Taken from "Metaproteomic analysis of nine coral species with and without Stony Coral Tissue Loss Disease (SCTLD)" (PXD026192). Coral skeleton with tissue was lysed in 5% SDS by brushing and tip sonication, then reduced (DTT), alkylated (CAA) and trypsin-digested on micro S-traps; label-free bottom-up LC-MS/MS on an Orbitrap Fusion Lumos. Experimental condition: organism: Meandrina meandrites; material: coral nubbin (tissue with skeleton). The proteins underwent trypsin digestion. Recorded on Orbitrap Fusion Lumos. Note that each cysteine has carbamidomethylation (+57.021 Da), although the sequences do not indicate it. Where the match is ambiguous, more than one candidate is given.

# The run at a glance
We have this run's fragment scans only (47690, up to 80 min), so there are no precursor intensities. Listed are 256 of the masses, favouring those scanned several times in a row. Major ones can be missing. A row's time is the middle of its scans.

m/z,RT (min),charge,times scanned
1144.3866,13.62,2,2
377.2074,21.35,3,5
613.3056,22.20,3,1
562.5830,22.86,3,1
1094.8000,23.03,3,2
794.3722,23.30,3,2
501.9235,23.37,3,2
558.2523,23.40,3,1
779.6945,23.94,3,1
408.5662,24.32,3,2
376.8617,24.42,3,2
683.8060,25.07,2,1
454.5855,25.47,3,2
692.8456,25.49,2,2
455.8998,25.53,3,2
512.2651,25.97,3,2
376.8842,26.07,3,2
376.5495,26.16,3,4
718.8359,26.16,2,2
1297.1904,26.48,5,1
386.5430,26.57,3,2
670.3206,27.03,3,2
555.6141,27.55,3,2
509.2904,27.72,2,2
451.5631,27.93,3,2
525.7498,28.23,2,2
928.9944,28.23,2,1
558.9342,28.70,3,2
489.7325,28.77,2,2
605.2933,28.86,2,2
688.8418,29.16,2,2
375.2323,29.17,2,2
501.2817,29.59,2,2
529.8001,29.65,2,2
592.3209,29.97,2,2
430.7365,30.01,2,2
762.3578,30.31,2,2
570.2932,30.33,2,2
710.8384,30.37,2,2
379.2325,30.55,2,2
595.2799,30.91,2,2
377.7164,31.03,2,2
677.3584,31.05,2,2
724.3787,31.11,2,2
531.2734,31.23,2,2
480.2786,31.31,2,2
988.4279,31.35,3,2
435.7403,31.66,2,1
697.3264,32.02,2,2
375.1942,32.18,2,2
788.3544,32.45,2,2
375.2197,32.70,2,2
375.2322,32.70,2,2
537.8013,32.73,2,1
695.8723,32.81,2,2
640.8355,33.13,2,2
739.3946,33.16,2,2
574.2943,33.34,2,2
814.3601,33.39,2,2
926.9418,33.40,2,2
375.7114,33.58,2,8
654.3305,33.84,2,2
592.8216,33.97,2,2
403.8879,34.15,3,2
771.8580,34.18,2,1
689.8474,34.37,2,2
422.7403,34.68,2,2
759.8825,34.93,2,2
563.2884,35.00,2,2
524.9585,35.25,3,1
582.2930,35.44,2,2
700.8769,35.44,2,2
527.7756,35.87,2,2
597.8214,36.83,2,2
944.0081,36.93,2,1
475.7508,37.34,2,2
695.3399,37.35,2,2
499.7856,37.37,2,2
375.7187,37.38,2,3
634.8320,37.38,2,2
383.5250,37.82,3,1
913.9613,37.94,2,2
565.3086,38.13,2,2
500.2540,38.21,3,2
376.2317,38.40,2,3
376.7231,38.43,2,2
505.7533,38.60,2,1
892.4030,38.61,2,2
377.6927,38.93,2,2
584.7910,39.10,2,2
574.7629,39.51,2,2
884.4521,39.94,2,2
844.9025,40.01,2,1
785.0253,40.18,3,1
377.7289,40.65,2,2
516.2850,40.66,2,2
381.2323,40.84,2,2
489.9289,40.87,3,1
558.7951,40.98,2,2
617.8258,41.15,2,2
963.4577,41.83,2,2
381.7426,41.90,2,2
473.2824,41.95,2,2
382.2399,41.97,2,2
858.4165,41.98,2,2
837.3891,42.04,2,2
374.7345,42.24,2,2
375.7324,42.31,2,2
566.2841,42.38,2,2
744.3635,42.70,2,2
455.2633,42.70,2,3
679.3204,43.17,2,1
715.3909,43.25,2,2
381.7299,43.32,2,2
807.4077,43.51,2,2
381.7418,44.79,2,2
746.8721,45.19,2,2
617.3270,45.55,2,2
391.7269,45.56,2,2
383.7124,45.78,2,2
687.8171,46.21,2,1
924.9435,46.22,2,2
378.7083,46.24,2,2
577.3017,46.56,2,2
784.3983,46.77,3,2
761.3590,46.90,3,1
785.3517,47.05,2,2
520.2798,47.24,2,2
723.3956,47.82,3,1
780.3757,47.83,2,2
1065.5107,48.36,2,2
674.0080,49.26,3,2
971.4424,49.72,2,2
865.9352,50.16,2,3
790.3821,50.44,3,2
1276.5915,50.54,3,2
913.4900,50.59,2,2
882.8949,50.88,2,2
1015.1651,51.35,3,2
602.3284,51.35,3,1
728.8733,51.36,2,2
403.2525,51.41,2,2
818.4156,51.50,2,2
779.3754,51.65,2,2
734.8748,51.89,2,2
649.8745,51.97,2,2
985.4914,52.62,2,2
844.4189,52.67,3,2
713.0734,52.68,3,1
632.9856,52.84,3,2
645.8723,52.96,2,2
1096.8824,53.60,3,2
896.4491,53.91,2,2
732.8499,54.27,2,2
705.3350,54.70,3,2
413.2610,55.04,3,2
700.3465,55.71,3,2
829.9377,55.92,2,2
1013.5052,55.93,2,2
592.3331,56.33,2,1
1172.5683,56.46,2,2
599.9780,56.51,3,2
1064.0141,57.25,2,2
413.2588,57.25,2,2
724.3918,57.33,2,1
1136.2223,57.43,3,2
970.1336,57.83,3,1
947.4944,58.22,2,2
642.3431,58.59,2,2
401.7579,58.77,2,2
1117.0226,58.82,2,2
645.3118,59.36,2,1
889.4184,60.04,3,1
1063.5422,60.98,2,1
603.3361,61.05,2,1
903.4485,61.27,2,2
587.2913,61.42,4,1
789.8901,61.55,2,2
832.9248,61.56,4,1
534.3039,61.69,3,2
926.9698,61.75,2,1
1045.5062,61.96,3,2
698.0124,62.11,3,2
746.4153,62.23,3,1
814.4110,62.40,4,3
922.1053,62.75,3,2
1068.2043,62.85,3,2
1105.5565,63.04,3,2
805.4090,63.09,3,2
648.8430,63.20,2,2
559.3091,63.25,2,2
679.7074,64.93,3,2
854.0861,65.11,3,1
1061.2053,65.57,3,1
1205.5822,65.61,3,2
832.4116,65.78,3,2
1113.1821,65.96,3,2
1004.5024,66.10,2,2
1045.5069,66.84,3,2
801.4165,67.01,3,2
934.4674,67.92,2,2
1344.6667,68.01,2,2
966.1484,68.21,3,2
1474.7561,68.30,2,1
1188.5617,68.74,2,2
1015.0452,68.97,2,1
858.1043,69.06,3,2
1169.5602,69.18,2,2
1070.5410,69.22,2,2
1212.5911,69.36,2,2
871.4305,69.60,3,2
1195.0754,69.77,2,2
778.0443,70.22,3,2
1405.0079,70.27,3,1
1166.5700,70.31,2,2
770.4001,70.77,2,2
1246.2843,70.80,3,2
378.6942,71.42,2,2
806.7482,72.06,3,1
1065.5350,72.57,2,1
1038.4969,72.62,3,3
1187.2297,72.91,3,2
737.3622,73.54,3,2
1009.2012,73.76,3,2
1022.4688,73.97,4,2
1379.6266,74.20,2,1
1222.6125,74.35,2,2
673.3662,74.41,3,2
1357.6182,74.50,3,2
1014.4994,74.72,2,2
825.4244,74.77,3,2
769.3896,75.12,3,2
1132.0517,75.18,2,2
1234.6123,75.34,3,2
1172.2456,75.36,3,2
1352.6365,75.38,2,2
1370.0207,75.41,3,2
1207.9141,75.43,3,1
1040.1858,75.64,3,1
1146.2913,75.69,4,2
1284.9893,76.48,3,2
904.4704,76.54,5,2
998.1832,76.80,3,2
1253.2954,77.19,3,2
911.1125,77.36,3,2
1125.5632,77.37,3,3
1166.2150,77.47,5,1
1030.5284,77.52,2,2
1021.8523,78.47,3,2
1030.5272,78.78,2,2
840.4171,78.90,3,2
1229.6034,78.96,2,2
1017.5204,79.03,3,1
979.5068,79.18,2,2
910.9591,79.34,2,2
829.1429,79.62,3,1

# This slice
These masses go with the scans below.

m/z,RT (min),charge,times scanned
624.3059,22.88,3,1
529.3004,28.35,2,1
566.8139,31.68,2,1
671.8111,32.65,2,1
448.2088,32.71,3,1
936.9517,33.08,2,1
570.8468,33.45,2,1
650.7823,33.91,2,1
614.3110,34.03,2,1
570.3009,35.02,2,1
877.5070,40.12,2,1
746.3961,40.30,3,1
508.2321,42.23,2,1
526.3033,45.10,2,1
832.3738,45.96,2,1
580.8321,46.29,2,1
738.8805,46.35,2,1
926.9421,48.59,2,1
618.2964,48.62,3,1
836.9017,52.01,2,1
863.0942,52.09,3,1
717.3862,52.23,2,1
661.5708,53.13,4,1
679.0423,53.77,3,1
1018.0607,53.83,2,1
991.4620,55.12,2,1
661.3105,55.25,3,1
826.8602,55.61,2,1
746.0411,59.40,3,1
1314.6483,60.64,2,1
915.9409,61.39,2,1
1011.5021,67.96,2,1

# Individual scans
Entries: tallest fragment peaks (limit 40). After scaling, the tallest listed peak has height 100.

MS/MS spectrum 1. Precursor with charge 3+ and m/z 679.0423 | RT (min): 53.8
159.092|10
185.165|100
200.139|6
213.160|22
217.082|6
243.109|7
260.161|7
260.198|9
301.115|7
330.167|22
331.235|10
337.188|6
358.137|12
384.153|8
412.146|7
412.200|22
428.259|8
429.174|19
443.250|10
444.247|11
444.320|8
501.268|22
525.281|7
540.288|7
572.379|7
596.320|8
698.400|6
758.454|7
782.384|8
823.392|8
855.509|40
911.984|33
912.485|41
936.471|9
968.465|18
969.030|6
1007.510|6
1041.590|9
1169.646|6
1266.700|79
Best candidate: VIGGQDAKPGAWPWQIALK
Confidence: confident
Annotated peaks: imm(W) at 159.092, a2 at 185.165, internal AK at 200.139, b2 at 213.160, internal GGQ at 243.109, y2 at 260.198, internal GQD at 301.115, y3 at 331.235, internal GGQD at 358.137, internal PWQ at 412.200, y7^2 at 428.259, y4 at 444.320, internal PWQI at 525.281, y5 at 572.379, internal PWQIA at 596.320, y6 at 758.454, y7 at 855.509, y17^2 at 911.984, y17^2+i at 912.485, y8 at 1041.590, y10 at 1169.646, y11 at 1266.700

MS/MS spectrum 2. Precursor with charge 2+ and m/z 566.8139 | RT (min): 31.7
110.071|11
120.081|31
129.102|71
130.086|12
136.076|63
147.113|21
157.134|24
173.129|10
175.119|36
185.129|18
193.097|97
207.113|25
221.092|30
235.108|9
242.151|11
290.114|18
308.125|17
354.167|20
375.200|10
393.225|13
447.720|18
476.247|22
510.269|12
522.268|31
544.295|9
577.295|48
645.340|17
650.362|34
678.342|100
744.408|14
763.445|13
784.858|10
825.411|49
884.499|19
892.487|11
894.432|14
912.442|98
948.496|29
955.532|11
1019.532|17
Best candidate: IAGFVTHLM(+15.99)K
Confidence: confident
Annotated peaks: imm(H) at 110.071, imm(F) at 120.081, y1-H2O at 129.102, y1-NH3 at 130.086, y1 at 147.113, a2 at 157.134, b2 at 185.129, b3 at 242.151, y9^2 at 510.269, y4 at 544.295, y5 at 645.340, y6 at 744.408, y8-CH4SO at 884.499, y8 at 948.496, y9-CH4SO at 955.532, y9 at 1019.532
Likely interfering peptide: GYSFTTTAER, charge 2, m/z 566.77; its peaks: y1 at 175.119, b2 at 221.092, b3 at 308.125, y3 at 375.200, y4 at 476.247, y5 at 577.295, y6 at 678.342, y7 at 825.411, y8 at 912.442

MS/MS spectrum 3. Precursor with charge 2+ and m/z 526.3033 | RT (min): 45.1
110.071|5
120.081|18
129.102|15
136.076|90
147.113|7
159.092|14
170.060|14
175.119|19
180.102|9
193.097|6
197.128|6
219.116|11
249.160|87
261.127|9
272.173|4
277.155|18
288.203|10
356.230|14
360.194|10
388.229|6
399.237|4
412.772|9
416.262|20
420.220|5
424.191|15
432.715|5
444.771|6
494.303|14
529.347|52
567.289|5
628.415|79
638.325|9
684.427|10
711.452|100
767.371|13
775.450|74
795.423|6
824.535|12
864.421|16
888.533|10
Best candidate: YLM(+15.99)VLQLR
Confidence: confident
Annotated peaks: imm(Y) at 136.076, y1 at 175.119, a2 at 249.160, internal LM(+15.99) at 261.127, b2 at 277.155, y2 at 288.203, y6-CH4SO^2 at 356.230, b3-CH4SO at 360.194, y6^2 at 388.229, y3-NH3 at 399.237, y7-CH4SO^2 at 412.772, y3 at 416.262, b3 at 424.191, y7^2 at 444.771, p-CH4SO^2 at 494.303, y4 at 529.347, y5 at 628.415, y6-CH4SO at 711.452, y6 at 775.450, y7-CH4SO at 824.535, y7 at 888.533

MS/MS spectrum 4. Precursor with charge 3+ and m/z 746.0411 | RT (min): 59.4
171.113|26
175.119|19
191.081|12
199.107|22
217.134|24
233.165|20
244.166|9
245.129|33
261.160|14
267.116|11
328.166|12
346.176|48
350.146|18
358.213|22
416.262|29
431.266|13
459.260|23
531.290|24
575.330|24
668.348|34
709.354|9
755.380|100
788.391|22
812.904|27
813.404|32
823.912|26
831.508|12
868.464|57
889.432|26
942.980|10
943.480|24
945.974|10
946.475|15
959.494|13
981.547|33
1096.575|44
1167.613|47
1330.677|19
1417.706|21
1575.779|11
Best candidate: TPFLMAGTSYADLLSHDIQR
Confidence: confident
Annotated peaks: a2 at 171.113, y1 at 175.119, b2 at 199.107, internal PF-CO at 217.134, internal FL-CO at 233.165, internal PF at 245.129, internal FL at 261.160, b3-H2O at 328.166, b3 at 346.176, internal PFL at 358.213, y3 at 416.262, a4 at 431.266, b4 at 459.260, y4 at 531.290, y5 at 668.348, y12^2 at 709.354, y6 at 755.380, y14^2 at 788.391, y15^2 at 823.912, y7 at 868.464, y16^2 at 889.432, y17^2 at 945.974, y17^2+i at 946.475, y8 at 981.547, y9 at 1096.575, y10 at 1167.613, y11 at 1330.677, y12 at 1417.706, y14 at 1575.779

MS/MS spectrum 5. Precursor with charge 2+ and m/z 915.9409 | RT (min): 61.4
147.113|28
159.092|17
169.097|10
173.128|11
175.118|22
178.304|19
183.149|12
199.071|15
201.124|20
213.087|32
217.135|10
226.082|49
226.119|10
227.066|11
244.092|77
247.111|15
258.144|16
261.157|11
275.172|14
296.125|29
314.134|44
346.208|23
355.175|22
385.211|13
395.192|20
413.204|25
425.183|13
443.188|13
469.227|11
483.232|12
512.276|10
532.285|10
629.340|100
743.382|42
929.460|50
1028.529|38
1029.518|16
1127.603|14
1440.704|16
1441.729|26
Best candidate: ENFPDTVVWNPWAQK
Confidence: fairly confident
Annotated peaks: y1 at 147.113, imm(W) at 159.092, internal TV-CO at 173.128, internal TV at 201.124, internal PD at 213.087, b2-H2O at 226.082, b2-NH3 at 227.066, b2 at 244.092, y2-NH3 at 258.144, y2 at 275.172, internal PDT-H2O at 296.125, internal PDT at 314.134, y3 at 346.208, internal PWA at 355.175, internal PDTV at 413.204, internal PWAQ at 483.232, y4 at 532.285, y5 at 629.340, y6 at 743.382, y7 at 929.460, y8 at 1028.529, y9 at 1127.603

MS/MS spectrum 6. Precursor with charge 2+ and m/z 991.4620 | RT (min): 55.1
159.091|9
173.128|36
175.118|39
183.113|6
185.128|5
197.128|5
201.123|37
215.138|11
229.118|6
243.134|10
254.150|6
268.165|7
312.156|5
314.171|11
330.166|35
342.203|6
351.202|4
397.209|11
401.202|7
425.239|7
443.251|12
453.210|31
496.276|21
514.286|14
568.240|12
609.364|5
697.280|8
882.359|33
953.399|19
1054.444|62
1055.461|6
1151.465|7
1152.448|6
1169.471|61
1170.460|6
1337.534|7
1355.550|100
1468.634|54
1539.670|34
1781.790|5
Best candidate: TVELALWDTAGQEDYDR
Confidence: confident
Annotated peaks: imm(W) at 159.091, a2 at 173.128, y1 at 175.118, b2-H2O at 183.113, internal LA at 185.128, b2 at 201.123, internal EL-CO at 215.138, internal VE at 229.118, internal EL at 243.134, b3-H2O at 312.156, internal ELA at 314.171, b3 at 330.166, internal VEL at 342.203, b4-H2O at 425.239, b4 at 443.251, y3 at 453.210, b5-H2O at 496.276, b5 at 514.286, y4 at 568.240, b6-H2O at 609.364, y5 at 697.280, y7 at 882.359, y8 at 953.399, y9 at 1054.444, y10-H2O at 1151.465, y10-NH3 at 1152.448, y10 at 1169.471, y11-H2O at 1337.534, y11 at 1355.550, y12 at 1468.634, y13 at 1539.670, y15 at 1781.790

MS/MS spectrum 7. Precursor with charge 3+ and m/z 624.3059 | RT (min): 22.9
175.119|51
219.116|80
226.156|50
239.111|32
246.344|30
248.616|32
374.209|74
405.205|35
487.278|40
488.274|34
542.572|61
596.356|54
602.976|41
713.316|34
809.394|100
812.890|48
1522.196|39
Best candidate: unidentified

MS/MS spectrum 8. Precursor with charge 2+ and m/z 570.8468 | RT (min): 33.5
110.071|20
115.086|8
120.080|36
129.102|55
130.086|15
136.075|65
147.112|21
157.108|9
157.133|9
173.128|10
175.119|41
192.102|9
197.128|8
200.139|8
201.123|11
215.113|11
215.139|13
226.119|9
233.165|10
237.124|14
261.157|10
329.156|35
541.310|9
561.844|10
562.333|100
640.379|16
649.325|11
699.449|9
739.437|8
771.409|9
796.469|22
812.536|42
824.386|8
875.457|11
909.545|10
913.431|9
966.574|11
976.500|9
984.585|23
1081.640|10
Best candidate: RGDIVVVGIGR
Confidence: confident
Annotated peaks: y1-H2O at 157.108, y1 at 175.119, y2-NH3 at 215.113, b3 at 329.156, b5 at 541.310, p-H2O^2 at 561.844, p-NH3^2 at 562.333, b6 at 640.379, y7 at 699.449, b8 at 796.469, y8 at 812.536, b9 at 909.545, b10 at 966.574, y10 at 984.585

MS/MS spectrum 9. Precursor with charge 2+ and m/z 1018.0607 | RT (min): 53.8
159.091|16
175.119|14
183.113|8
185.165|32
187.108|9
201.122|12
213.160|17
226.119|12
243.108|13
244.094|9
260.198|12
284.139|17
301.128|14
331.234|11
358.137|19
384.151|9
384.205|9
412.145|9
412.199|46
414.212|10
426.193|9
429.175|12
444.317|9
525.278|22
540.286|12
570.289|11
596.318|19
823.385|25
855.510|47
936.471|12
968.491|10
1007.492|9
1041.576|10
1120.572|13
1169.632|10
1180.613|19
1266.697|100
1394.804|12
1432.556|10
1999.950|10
The same neutral mass as scan 1, at another charge and at about the same time. The peaks in common include scan 1's b2, y2, y3, y4, y7 and y11.
Best candidate: VIGGQDAKPGAWPWQIALK
Confidence: confident
Annotated peaks: imm(W) at 159.091, a2 at 185.165, b2 at 213.160, internal PGA at 226.119, internal GGQ at 243.108, internal QD at 244.094, y2 at 260.198, internal WP at 284.139, y3 at 331.234, internal GGQD at 358.137, internal PWQ at 412.199, y4 at 444.317, b6 at 570.289, internal PWQIA at 596.318, y7 at 855.510, b12 at 1180.613, y11 at 1266.697, y12 at 1394.804

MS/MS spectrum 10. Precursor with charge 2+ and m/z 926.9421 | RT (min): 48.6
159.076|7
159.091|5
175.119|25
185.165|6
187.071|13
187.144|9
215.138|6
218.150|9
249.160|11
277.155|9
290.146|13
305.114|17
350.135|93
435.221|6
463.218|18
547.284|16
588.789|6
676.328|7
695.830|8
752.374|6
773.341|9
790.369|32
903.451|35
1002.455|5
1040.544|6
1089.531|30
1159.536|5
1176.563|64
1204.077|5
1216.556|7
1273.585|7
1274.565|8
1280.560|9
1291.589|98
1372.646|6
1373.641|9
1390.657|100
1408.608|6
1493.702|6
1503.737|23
Best candidate: DAYIVDSWINEKEDR
Confidence: confident
Annotated peaks: a2 at 159.076, imm(W) at 159.091, y1 at 175.119, b2 at 187.071, internal YI-CO at 249.160, internal YI at 277.155, y2 at 290.146, b3 at 350.135, a4 at 435.221, b4 at 463.218, y4 at 547.284, y9^2 at 588.789, y5 at 676.328, y11^2 at 695.830, y12^2 at 752.374, y6-NH3 at 773.341, y6 at 790.369, y7 at 903.451, y8 at 1089.531, b10-H2O at 1159.536, y9 at 1176.563, y10-H2O at 1273.585, y10-NH3 at 1274.565, y10 at 1291.589, y11-H2O at 1372.646, y11-NH3 at 1373.641, y11 at 1390.657, y12 at 1503.737

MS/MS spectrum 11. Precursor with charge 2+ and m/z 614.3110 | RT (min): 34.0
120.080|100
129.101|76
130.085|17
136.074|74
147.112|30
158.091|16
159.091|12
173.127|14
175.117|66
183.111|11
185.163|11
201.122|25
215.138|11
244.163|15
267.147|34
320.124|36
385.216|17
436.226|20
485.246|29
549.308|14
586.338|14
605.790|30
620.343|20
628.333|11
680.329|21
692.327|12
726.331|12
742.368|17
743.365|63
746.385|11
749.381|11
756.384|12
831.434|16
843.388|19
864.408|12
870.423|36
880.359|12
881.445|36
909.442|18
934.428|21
Best candidate: RLDGSVDFYR
Confidence: fairly confident
Annotated peaks: imm(F) at 120.080, imm(Y) at 136.074, y1-NH3 at 158.091, y1 at 175.117, b3 at 385.216, y3 at 485.246, p-NH3^2 at 605.790, b6 at 628.333, b7-NH3 at 726.331, b7 at 743.365, y7 at 843.388

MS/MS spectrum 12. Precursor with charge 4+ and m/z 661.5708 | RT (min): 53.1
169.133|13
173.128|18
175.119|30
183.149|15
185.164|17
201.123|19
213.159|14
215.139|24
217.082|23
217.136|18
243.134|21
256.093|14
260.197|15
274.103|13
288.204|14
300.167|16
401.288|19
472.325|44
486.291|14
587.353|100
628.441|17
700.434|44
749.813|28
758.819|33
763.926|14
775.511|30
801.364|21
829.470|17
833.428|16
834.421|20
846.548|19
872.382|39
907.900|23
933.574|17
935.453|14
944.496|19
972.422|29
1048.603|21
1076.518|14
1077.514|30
Best candidate: IWYHYDQDHNGSIGGAELDALIR
Confidence: fairly confident
Annotated peaks: internal SI-CO at 173.128, y1 at 175.119, internal SI at 201.123, internal EL-CO at 215.139, internal EL at 243.134, y2 at 288.204, y3 at 401.288, y4 at 472.325, y5 at 587.353, y6 at 700.434, b12-H2O^2 at 749.813, b12^2 at 758.819, b15^2 at 872.382, b16^2 at 907.900, b17^2 at 972.422

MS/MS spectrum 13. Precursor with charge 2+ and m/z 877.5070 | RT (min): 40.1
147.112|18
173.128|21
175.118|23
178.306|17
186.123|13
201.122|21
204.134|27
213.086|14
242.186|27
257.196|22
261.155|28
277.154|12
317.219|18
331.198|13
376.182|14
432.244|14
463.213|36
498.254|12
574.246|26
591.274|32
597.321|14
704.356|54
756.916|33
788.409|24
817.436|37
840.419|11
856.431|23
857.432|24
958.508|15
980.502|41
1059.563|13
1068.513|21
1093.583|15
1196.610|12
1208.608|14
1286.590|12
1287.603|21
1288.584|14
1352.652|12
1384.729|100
Best candidate: IKKPDLTAVNELDLGK
Confidence: confident
Annotated peaks: y1 at 147.112, y2-H2O at 186.123, y2 at 204.134, b2 at 242.186, y3 at 317.219, y4 at 432.244, internal PDLTA at 498.254, internal PDLTAV at 597.321, y14^2 at 756.916, y7 at 788.409, y9 at 958.508, y10 at 1059.563, y13 at 1384.729

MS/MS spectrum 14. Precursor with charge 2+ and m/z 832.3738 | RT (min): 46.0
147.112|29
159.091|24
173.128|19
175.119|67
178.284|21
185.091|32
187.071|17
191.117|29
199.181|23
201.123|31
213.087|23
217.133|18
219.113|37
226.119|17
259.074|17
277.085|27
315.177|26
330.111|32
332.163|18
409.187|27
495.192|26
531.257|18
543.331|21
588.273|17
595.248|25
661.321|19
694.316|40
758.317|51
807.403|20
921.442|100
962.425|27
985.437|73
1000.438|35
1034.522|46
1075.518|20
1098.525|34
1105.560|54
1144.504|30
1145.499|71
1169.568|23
Best candidate: AFEM(+15.99)AINIYTDM(+15.99)GR
Confidence: confident
Annotated peaks: y1 at 175.119, a2 at 191.117, b2 at 219.113, y3-CH4SO at 315.177, internal M(+15.99)AI at 332.163, b4 at 495.192, y5 at 595.248, y6-CH4SO at 694.316, y6 at 758.317, y7-CH4SO at 807.403, y8-CH4SO at 921.442, y8 at 985.437, y9-CH4SO at 1034.522, y9 at 1098.525, y10-CH4SO at 1105.560, y10 at 1169.568

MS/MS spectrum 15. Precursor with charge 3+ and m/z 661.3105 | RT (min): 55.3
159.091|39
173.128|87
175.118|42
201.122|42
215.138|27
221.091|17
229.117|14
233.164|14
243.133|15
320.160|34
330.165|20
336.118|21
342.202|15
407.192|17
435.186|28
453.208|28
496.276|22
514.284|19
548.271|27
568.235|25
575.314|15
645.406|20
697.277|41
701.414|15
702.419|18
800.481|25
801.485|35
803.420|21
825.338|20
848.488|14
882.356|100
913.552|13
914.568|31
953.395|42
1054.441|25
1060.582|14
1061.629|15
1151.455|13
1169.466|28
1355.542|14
The same neutral mass as scan 6, in a different charge state and at about the same time. Recurring here: that scan's y3, y4, y5, y7, y8, y9, y10 and y11.
Best candidate: TVELALWDTAGQEDYDR
Confidence: confident
Annotated peaks: imm(W) at 159.091, a2 at 173.128, y1 at 175.118, b2 at 201.122, internal EL-CO at 215.138, internal VE at 229.117, internal EL at 243.133, b3 at 330.165, internal VEL at 342.202, y3 at 453.208, b5-H2O at 496.276, b5 at 514.284, y4 at 568.235, y5 at 697.277, y6 at 825.338, y7 at 882.356, y8 at 953.395, y9 at 1054.441, y10-H2O at 1151.455, y10 at 1169.466, y11 at 1355.542

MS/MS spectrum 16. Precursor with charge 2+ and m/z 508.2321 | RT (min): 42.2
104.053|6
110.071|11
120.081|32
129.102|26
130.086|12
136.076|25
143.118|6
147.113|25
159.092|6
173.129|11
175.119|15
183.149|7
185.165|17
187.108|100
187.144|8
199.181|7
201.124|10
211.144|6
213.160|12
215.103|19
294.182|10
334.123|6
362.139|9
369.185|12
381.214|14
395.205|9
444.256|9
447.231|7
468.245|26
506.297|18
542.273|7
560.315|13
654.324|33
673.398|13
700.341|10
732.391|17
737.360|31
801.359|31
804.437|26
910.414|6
Best candidate: VDM(+15.99)LCSFK
Confidence: leaning
Annotated peaks: imm(M) at 104.053, imm(F) at 120.081, y1-H2O at 129.102, y1-NH3 at 130.086, y1 at 147.113, a2 at 187.108, b2 at 215.103, y2 at 294.182, b3 at 362.139, y3 at 381.214, y5 at 654.324, y6 at 801.359

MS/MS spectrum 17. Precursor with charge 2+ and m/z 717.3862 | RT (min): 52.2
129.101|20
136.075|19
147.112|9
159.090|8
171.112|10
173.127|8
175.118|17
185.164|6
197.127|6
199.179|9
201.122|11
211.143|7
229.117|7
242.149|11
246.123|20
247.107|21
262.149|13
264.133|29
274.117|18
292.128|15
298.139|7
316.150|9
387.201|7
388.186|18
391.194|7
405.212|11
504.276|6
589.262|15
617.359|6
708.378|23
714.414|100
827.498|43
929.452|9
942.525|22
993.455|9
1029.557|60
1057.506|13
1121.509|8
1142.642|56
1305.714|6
Best candidate: QYLSDIPLIESR
Confidence: confident
Annotated peaks: imm(Y) at 136.075, internal LS-CO at 173.127, y1 at 175.118, internal LS at 201.122, internal IP at 211.143, internal DI at 229.117, y2 at 262.149, a2 at 264.133, b2-H2O at 274.117, b2 at 292.128, internal LSD-H2O at 298.139, internal LSD at 316.150, b3-H2O at 387.201, b3-NH3 at 388.186, y3 at 391.194, b3 at 405.212, y4 at 504.276, b5-H2O at 589.262, y5 at 617.359, p-H2O^2 at 708.378, y6 at 714.414, y7 at 827.498, y8 at 942.525, y9 at 1029.557, y10 at 1142.642, y11 at 1305.714

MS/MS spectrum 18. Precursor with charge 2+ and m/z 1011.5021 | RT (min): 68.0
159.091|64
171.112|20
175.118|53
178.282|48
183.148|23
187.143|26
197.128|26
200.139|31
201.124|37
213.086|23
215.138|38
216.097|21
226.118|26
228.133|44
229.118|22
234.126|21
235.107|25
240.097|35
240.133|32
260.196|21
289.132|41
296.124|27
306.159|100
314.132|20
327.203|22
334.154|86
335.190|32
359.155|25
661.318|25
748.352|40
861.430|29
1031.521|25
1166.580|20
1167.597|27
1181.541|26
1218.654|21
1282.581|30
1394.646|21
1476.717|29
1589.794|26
Best candidate: WFVLDDNTGLLSYYTSK
Confidence: fairly confident
Annotated peaks: imm(W) at 159.091, a2 at 306.159, b2 at 334.154, y3 at 335.190, y5 at 661.318, y6 at 748.352, y7 at 861.430, y9 at 1031.521, y14 at 1589.794

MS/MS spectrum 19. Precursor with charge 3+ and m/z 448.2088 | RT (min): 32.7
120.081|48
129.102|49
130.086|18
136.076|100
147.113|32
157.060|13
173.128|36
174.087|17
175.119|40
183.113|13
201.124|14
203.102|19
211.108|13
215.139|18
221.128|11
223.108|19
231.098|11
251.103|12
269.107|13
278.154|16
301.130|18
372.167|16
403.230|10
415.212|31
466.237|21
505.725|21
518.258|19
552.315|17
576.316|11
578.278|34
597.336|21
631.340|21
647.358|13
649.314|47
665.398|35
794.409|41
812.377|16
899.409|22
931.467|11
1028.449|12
Best candidate: NSLESYAYHMK
Confidence: confident
Annotated peaks: y1-H2O at 129.102, y1-NH3 at 130.086, imm(Y) at 136.076, y1 at 147.113, a2 at 174.087, y2 at 278.154, internal AYH at 372.167, y3 at 415.212, y8-H2O^2 at 505.725, y4 at 578.278, y5 at 649.314, y6 at 812.377, y7 at 899.409, y8 at 1028.449

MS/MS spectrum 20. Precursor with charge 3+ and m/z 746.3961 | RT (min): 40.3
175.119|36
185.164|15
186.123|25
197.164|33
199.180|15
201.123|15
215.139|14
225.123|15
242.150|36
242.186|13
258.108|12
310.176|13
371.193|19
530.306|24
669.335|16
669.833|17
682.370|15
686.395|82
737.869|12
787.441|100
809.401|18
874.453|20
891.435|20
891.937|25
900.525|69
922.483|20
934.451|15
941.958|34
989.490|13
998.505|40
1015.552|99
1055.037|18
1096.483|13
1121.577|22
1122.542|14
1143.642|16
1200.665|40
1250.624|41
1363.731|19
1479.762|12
Best candidate: KLLTSSEDYGKDLTGVQNLR
Confidence: confident
Annotated peaks: y1 at 175.119, internal GK at 186.123, internal LT at 215.139, b2 at 242.186, y4 at 530.306, b12^2 at 669.335, b12^2+i at 669.833, y12^2 at 682.370, y6 at 686.395, y7 at 787.441, b8 at 874.453, y16^2 at 891.435, y16^2+i at 891.937, y8 at 900.525, y17^2 at 941.958, y18-H2O^2 at 989.490, y18^2 at 998.505, y9 at 1015.552, y19^2 at 1055.037, y10 at 1143.642, y11 at 1200.665, y12 at 1363.731

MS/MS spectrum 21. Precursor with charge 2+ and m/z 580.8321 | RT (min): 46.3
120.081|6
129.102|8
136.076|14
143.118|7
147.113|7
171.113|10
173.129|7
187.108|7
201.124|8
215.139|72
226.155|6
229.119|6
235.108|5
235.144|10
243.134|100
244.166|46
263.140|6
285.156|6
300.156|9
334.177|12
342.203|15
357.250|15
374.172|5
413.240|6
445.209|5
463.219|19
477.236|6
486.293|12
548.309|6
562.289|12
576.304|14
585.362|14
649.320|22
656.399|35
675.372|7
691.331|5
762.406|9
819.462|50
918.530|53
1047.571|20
Best candidate: IEVYAVELPK
Confidence: confident
Annotated peaks: y1-H2O at 129.102, imm(Y) at 136.076, internal AV-CO at 143.118, y1 at 147.113, internal AV at 171.113, internal EV-CO at 201.124, a2 at 215.139, y2-H2O at 226.155, internal EV at 229.119, internal YA at 235.108, internal VY-CO at 235.144, b2 at 243.134, y2 at 244.166, internal VY at 263.140, internal AVE at 300.156, internal VYA at 334.177, b3 at 342.203, y3 at 357.250, internal AVEL at 413.240, internal EVYA at 463.219, y4 at 486.293, a5 at 548.309, b5 at 576.304, y5 at 585.362, y6 at 656.399, b6 at 675.372, y7 at 819.462, y8 at 918.530, y9 at 1047.571

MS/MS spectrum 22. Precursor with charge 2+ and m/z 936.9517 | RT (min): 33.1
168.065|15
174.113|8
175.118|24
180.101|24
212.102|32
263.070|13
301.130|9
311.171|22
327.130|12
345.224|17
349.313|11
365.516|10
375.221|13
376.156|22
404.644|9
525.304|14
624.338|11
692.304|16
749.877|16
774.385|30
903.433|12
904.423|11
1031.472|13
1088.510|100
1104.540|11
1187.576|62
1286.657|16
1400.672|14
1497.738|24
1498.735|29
Best candidate: IM(+15.99)DPNVVGQEHYEVAR
Confidence: confident
Annotated peaks: y1 at 175.118, internal PN at 212.102, internal M(+15.99)D at 263.070, internal HY at 301.130, internal PNV at 311.171, internal DPN at 327.130, y3 at 345.224, b3 at 376.156, y6 at 774.385, y7 at 903.433, y9 at 1088.510, y10 at 1187.576, y11 at 1286.657, y12 at 1400.672, y13 at 1497.738, y13+i at 1498.735

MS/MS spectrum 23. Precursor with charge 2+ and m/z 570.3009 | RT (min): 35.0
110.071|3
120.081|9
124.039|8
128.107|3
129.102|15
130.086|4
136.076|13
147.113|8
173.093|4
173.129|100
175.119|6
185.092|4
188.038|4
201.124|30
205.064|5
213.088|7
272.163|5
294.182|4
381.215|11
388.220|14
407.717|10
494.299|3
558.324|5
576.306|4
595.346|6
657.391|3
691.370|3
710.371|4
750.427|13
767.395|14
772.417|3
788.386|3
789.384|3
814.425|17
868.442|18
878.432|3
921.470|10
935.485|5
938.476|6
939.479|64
Best candidate: not identified

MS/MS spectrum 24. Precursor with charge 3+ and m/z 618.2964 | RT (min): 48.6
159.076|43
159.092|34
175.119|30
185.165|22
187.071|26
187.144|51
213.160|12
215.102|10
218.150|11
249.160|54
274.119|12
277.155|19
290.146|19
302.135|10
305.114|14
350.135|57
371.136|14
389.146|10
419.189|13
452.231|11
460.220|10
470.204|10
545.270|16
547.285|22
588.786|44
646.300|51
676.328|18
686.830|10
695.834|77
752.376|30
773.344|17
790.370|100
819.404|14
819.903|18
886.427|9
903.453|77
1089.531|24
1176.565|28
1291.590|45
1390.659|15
The same neutral mass as scan 10, at another charge and at about the same time. Shared peaks include scan 10's y7, y8, y9, y9^2, y10, y11, y11^2 and y12^2.
Best candidate: DAYIVDSWINEKEDR
Confidence: confident
Annotated peaks: a2 at 159.076, imm(W) at 159.092, y1 at 175.119, internal IV-CO at 185.165, b2 at 187.071, internal IV at 213.160, internal VD at 215.102, internal YI-CO at 249.160, internal SW at 274.119, internal YI at 277.155, y2 at 290.146, internal VDS at 302.135, b3 at 350.135, internal DSW-H2O at 371.136, internal DSW at 389.146, y3 at 419.189, y7^2 at 452.231, y8^2 at 545.270, y4 at 547.285, y9^2 at 588.786, y10^2 at 646.300, y5 at 676.328, y11-H2O^2 at 686.830, y11^2 at 695.834, y12^2 at 752.376, y6-NH3 at 773.344, y6 at 790.370, y7-NH3 at 886.427, y7 at 903.453, y8 at 1089.531, y9 at 1176.565, y10 at 1291.590, y11 at 1390.659

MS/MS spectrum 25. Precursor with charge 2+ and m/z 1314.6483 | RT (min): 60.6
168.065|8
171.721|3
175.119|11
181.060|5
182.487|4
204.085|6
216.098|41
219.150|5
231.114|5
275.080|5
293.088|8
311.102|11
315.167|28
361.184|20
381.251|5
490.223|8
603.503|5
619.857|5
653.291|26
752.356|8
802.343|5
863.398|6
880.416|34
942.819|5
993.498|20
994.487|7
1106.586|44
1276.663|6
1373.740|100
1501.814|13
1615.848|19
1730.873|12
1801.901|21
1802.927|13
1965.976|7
Best candidate: SQVFTTYADNQPAVLIQVYEGER
Confidence: confident
Annotated peaks: y1 at 175.119, b2 at 216.098, b3 at 315.167, y3 at 361.184, internal PAVL at 381.251, y4 at 490.223, y5 at 653.291, y6 at 752.356, y7-NH3 at 863.398, y7 at 880.416, y8 at 993.498, y9 at 1106.586, y12 at 1373.740, y13 at 1501.814, y14 at 1615.848, y15 at 1730.873, y16 at 1801.901

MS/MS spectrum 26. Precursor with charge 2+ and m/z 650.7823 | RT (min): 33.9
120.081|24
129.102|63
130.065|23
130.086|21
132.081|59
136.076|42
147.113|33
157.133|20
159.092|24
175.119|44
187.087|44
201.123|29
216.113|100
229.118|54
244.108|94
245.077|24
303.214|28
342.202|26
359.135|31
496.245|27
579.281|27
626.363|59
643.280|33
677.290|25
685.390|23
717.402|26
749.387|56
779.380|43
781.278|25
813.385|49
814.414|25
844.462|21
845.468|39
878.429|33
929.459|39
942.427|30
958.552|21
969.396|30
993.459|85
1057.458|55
Best candidate: LAM(+15.99)YEWNDDK
Confidence: leaning
Also possible: IAM(+15.99)YEWNDDK [doubtful]
I/L variants: identical fragment masses.
Annotated peaks for the first candidate: y1-H2O at 129.102, y1-NH3 at 130.086, imm(Y) at 136.076, y1 at 147.113, a2 at 157.133, imm(W) at 159.092, y5 at 677.290, y7 at 969.396

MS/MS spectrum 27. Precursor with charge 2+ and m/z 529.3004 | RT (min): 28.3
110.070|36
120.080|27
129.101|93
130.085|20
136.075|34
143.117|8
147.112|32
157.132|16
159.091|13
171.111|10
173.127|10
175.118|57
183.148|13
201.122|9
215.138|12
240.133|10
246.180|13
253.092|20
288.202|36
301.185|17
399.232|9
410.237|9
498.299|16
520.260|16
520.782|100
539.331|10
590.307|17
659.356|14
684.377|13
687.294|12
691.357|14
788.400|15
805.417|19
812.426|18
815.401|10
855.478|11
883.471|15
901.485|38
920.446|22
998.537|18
Best candidate: RLEVWQAR
Confidence: confident
Annotated peaks: imm(W) at 159.091, y1 at 175.118, b3 at 399.232, b4 at 498.299, p-NH3^2 at 520.782, y5 at 659.356, b5 at 684.377, y6 at 788.400, b6 at 812.426, a7 at 855.478, b7 at 883.471, y7 at 901.485

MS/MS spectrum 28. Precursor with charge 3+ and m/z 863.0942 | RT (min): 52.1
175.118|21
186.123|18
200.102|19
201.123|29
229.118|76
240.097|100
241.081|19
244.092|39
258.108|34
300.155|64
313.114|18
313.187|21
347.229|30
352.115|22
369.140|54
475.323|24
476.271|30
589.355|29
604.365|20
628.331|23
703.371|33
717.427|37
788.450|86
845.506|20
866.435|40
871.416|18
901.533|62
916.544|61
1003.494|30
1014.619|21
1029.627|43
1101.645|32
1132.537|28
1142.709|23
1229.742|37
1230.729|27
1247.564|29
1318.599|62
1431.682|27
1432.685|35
Best candidate: none found

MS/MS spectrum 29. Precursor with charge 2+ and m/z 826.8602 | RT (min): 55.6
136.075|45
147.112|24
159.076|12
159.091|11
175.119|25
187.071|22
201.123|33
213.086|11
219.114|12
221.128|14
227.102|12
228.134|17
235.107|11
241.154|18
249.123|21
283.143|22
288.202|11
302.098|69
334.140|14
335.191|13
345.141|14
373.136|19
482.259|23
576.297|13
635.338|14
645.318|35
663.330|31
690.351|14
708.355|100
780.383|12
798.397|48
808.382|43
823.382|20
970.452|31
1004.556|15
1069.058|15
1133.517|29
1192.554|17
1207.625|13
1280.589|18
Best candidate: ADDAFYFDPEFTSK
Confidence: confident
Annotated peaks: imm(Y) at 136.075, y1 at 147.112, a2 at 159.076, b2 at 187.071, internal DP at 213.086, internal AF at 219.114, internal FT-CO at 221.128, internal PE at 227.102, internal FT at 249.123, b3 at 302.098, internal DAF at 334.140, y3 at 335.191, a4 at 345.141, b4 at 373.136, y4 at 482.259, y6-H2O at 690.351, y6 at 708.355, y7 at 823.382, y8 at 970.452, y9 at 1133.517, y10 at 1280.589

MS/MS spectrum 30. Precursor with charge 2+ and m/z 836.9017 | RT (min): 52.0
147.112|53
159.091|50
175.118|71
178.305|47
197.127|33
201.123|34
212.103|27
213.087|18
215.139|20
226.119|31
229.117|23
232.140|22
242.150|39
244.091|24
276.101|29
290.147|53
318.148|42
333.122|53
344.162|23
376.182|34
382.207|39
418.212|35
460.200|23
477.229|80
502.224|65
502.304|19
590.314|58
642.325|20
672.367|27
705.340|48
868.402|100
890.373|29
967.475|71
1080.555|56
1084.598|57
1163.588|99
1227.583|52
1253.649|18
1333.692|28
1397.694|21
Best candidate: GAM(+15.99)GIM(+15.99)LVYDITNDK
Confidence: confident
Annotated peaks: y1 at 147.112, internal IT-H2O at 197.127, internal DI-CO at 201.123, b3-CH4SO at 212.103, internal IT at 215.139, internal DI at 229.117, b3 at 276.101, internal M(+15.99)GI at 318.148, b4 at 333.122, y3 at 376.182, b5-CH4SO at 382.207, y4-NH3 at 460.200, y4 at 477.229, y5 at 590.314, b7-CH4SO at 642.325, y6 at 705.340, y7 at 868.402, y8 at 967.475, y9 at 1080.555, y10-CH4SO at 1163.588, y10 at 1227.583, y12-CH4SO at 1333.692, y12 at 1397.694

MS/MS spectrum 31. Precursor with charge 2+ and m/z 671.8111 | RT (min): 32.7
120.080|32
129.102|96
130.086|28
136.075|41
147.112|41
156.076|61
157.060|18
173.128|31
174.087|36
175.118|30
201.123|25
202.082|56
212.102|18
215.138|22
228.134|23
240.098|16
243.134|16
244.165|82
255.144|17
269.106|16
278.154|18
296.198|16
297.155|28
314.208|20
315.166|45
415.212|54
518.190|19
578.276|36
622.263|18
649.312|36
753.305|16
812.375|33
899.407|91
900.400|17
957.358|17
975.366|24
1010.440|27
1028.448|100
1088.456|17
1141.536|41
The same neutral mass as scan 19, in a different charge state and at about the same time. The peaks in common include scan 19's y1, y2, y3, y4, y5, y6, y7 and y8.
Best candidate: NSLESYAYHMK
Confidence: confident
Annotated peaks: y1-H2O at 129.102, y1-NH3 at 130.086, imm(Y) at 136.075, y1 at 147.112, internal SL-CO at 173.128, a2 at 174.087, internal SL at 201.123, b2 at 202.082, internal LE-CO at 215.138, internal LE at 243.134, internal HM at 269.106, y2 at 278.154, b3-H2O at 297.155, b3 at 315.166, y3 at 415.212, y4 at 578.276, y5 at 649.312, y6 at 812.375, y7 at 899.407, y8-H2O at 1010.440, y8 at 1028.448, y9 at 1141.536

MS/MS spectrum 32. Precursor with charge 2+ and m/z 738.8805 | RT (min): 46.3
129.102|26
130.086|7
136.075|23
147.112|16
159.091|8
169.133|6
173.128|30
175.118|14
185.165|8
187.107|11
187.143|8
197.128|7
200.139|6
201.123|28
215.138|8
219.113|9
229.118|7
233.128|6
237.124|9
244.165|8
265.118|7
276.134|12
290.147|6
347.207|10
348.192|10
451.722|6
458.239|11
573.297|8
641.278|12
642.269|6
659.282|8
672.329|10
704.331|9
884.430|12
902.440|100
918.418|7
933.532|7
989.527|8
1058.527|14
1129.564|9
Best candidate: SLFAGVPTMGGNTPK
Confidence: confident
Annotated peaks: y1-H2O at 129.102, y1-NH3 at 130.086, y1 at 147.112, internal VP-CO at 169.133, a2 at 173.128, internal VP at 197.128, b2 at 201.123, internal FA at 219.113, y2 at 244.165, internal FAG at 276.134, b3 at 348.192, y9^2 at 451.722, b5-H2O at 458.239, y6 at 573.297, y7 at 704.331, y9-H2O at 884.430, y9 at 902.440, y11 at 1058.527, y12 at 1129.564

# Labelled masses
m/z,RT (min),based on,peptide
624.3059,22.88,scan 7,unknown
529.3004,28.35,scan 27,RLEVWQAR
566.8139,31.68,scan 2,IAGFVTHLM(+15.99)K
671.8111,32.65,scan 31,NSLESYAYHMK
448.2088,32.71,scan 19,NSLESYAYHMK
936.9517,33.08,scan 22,IM(+15.99)DPNVVGQEHYEVAR
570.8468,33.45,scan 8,RGDIVVVGIGR
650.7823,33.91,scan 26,LAM(+15.99)YEWNDDK (I or L uncertain)
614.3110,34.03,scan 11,RLDGSVDFYR
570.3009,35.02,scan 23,unknown
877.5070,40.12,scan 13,IKKPDLTAVNELDLGK
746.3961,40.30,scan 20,KLLTSSEDYGKDLTGVQNLR
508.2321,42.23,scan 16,VDM(+15.99)LCSFK (uncertain)
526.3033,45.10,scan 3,YLM(+15.99)VLQLR
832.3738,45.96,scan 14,AFEM(+15.99)AINIYTDM(+15.99)GR
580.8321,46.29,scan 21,IEVYAVELPK
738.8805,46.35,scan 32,SLFAGVPTMGGNTPK
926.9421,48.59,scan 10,DAYIVDSWINEKEDR
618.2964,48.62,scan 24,DAYIVDSWINEKEDR
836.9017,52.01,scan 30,GAM(+15.99)GIM(+15.99)LVYDITNDK
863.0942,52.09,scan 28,unknown
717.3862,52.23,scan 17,QYLSDIPLIESR
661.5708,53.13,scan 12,IWYHYDQDHNGSIGGAELDALIR
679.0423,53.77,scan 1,VIGGQDAKPGAWPWQIALK
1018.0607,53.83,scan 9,VIGGQDAKPGAWPWQIALK
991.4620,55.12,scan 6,TVELALWDTAGQEDYDR
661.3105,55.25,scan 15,TVELALWDTAGQEDYDR
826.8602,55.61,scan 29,ADDAFYFDPEFTSK
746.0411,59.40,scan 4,TPFLMAGTSYADLLSHDIQR
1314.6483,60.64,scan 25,SQVFTTYADNQPAVLIQVYEGER
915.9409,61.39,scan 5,ENFPDTVVWNPWAQK
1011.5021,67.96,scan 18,WFVLDDNTGLLSYYTSK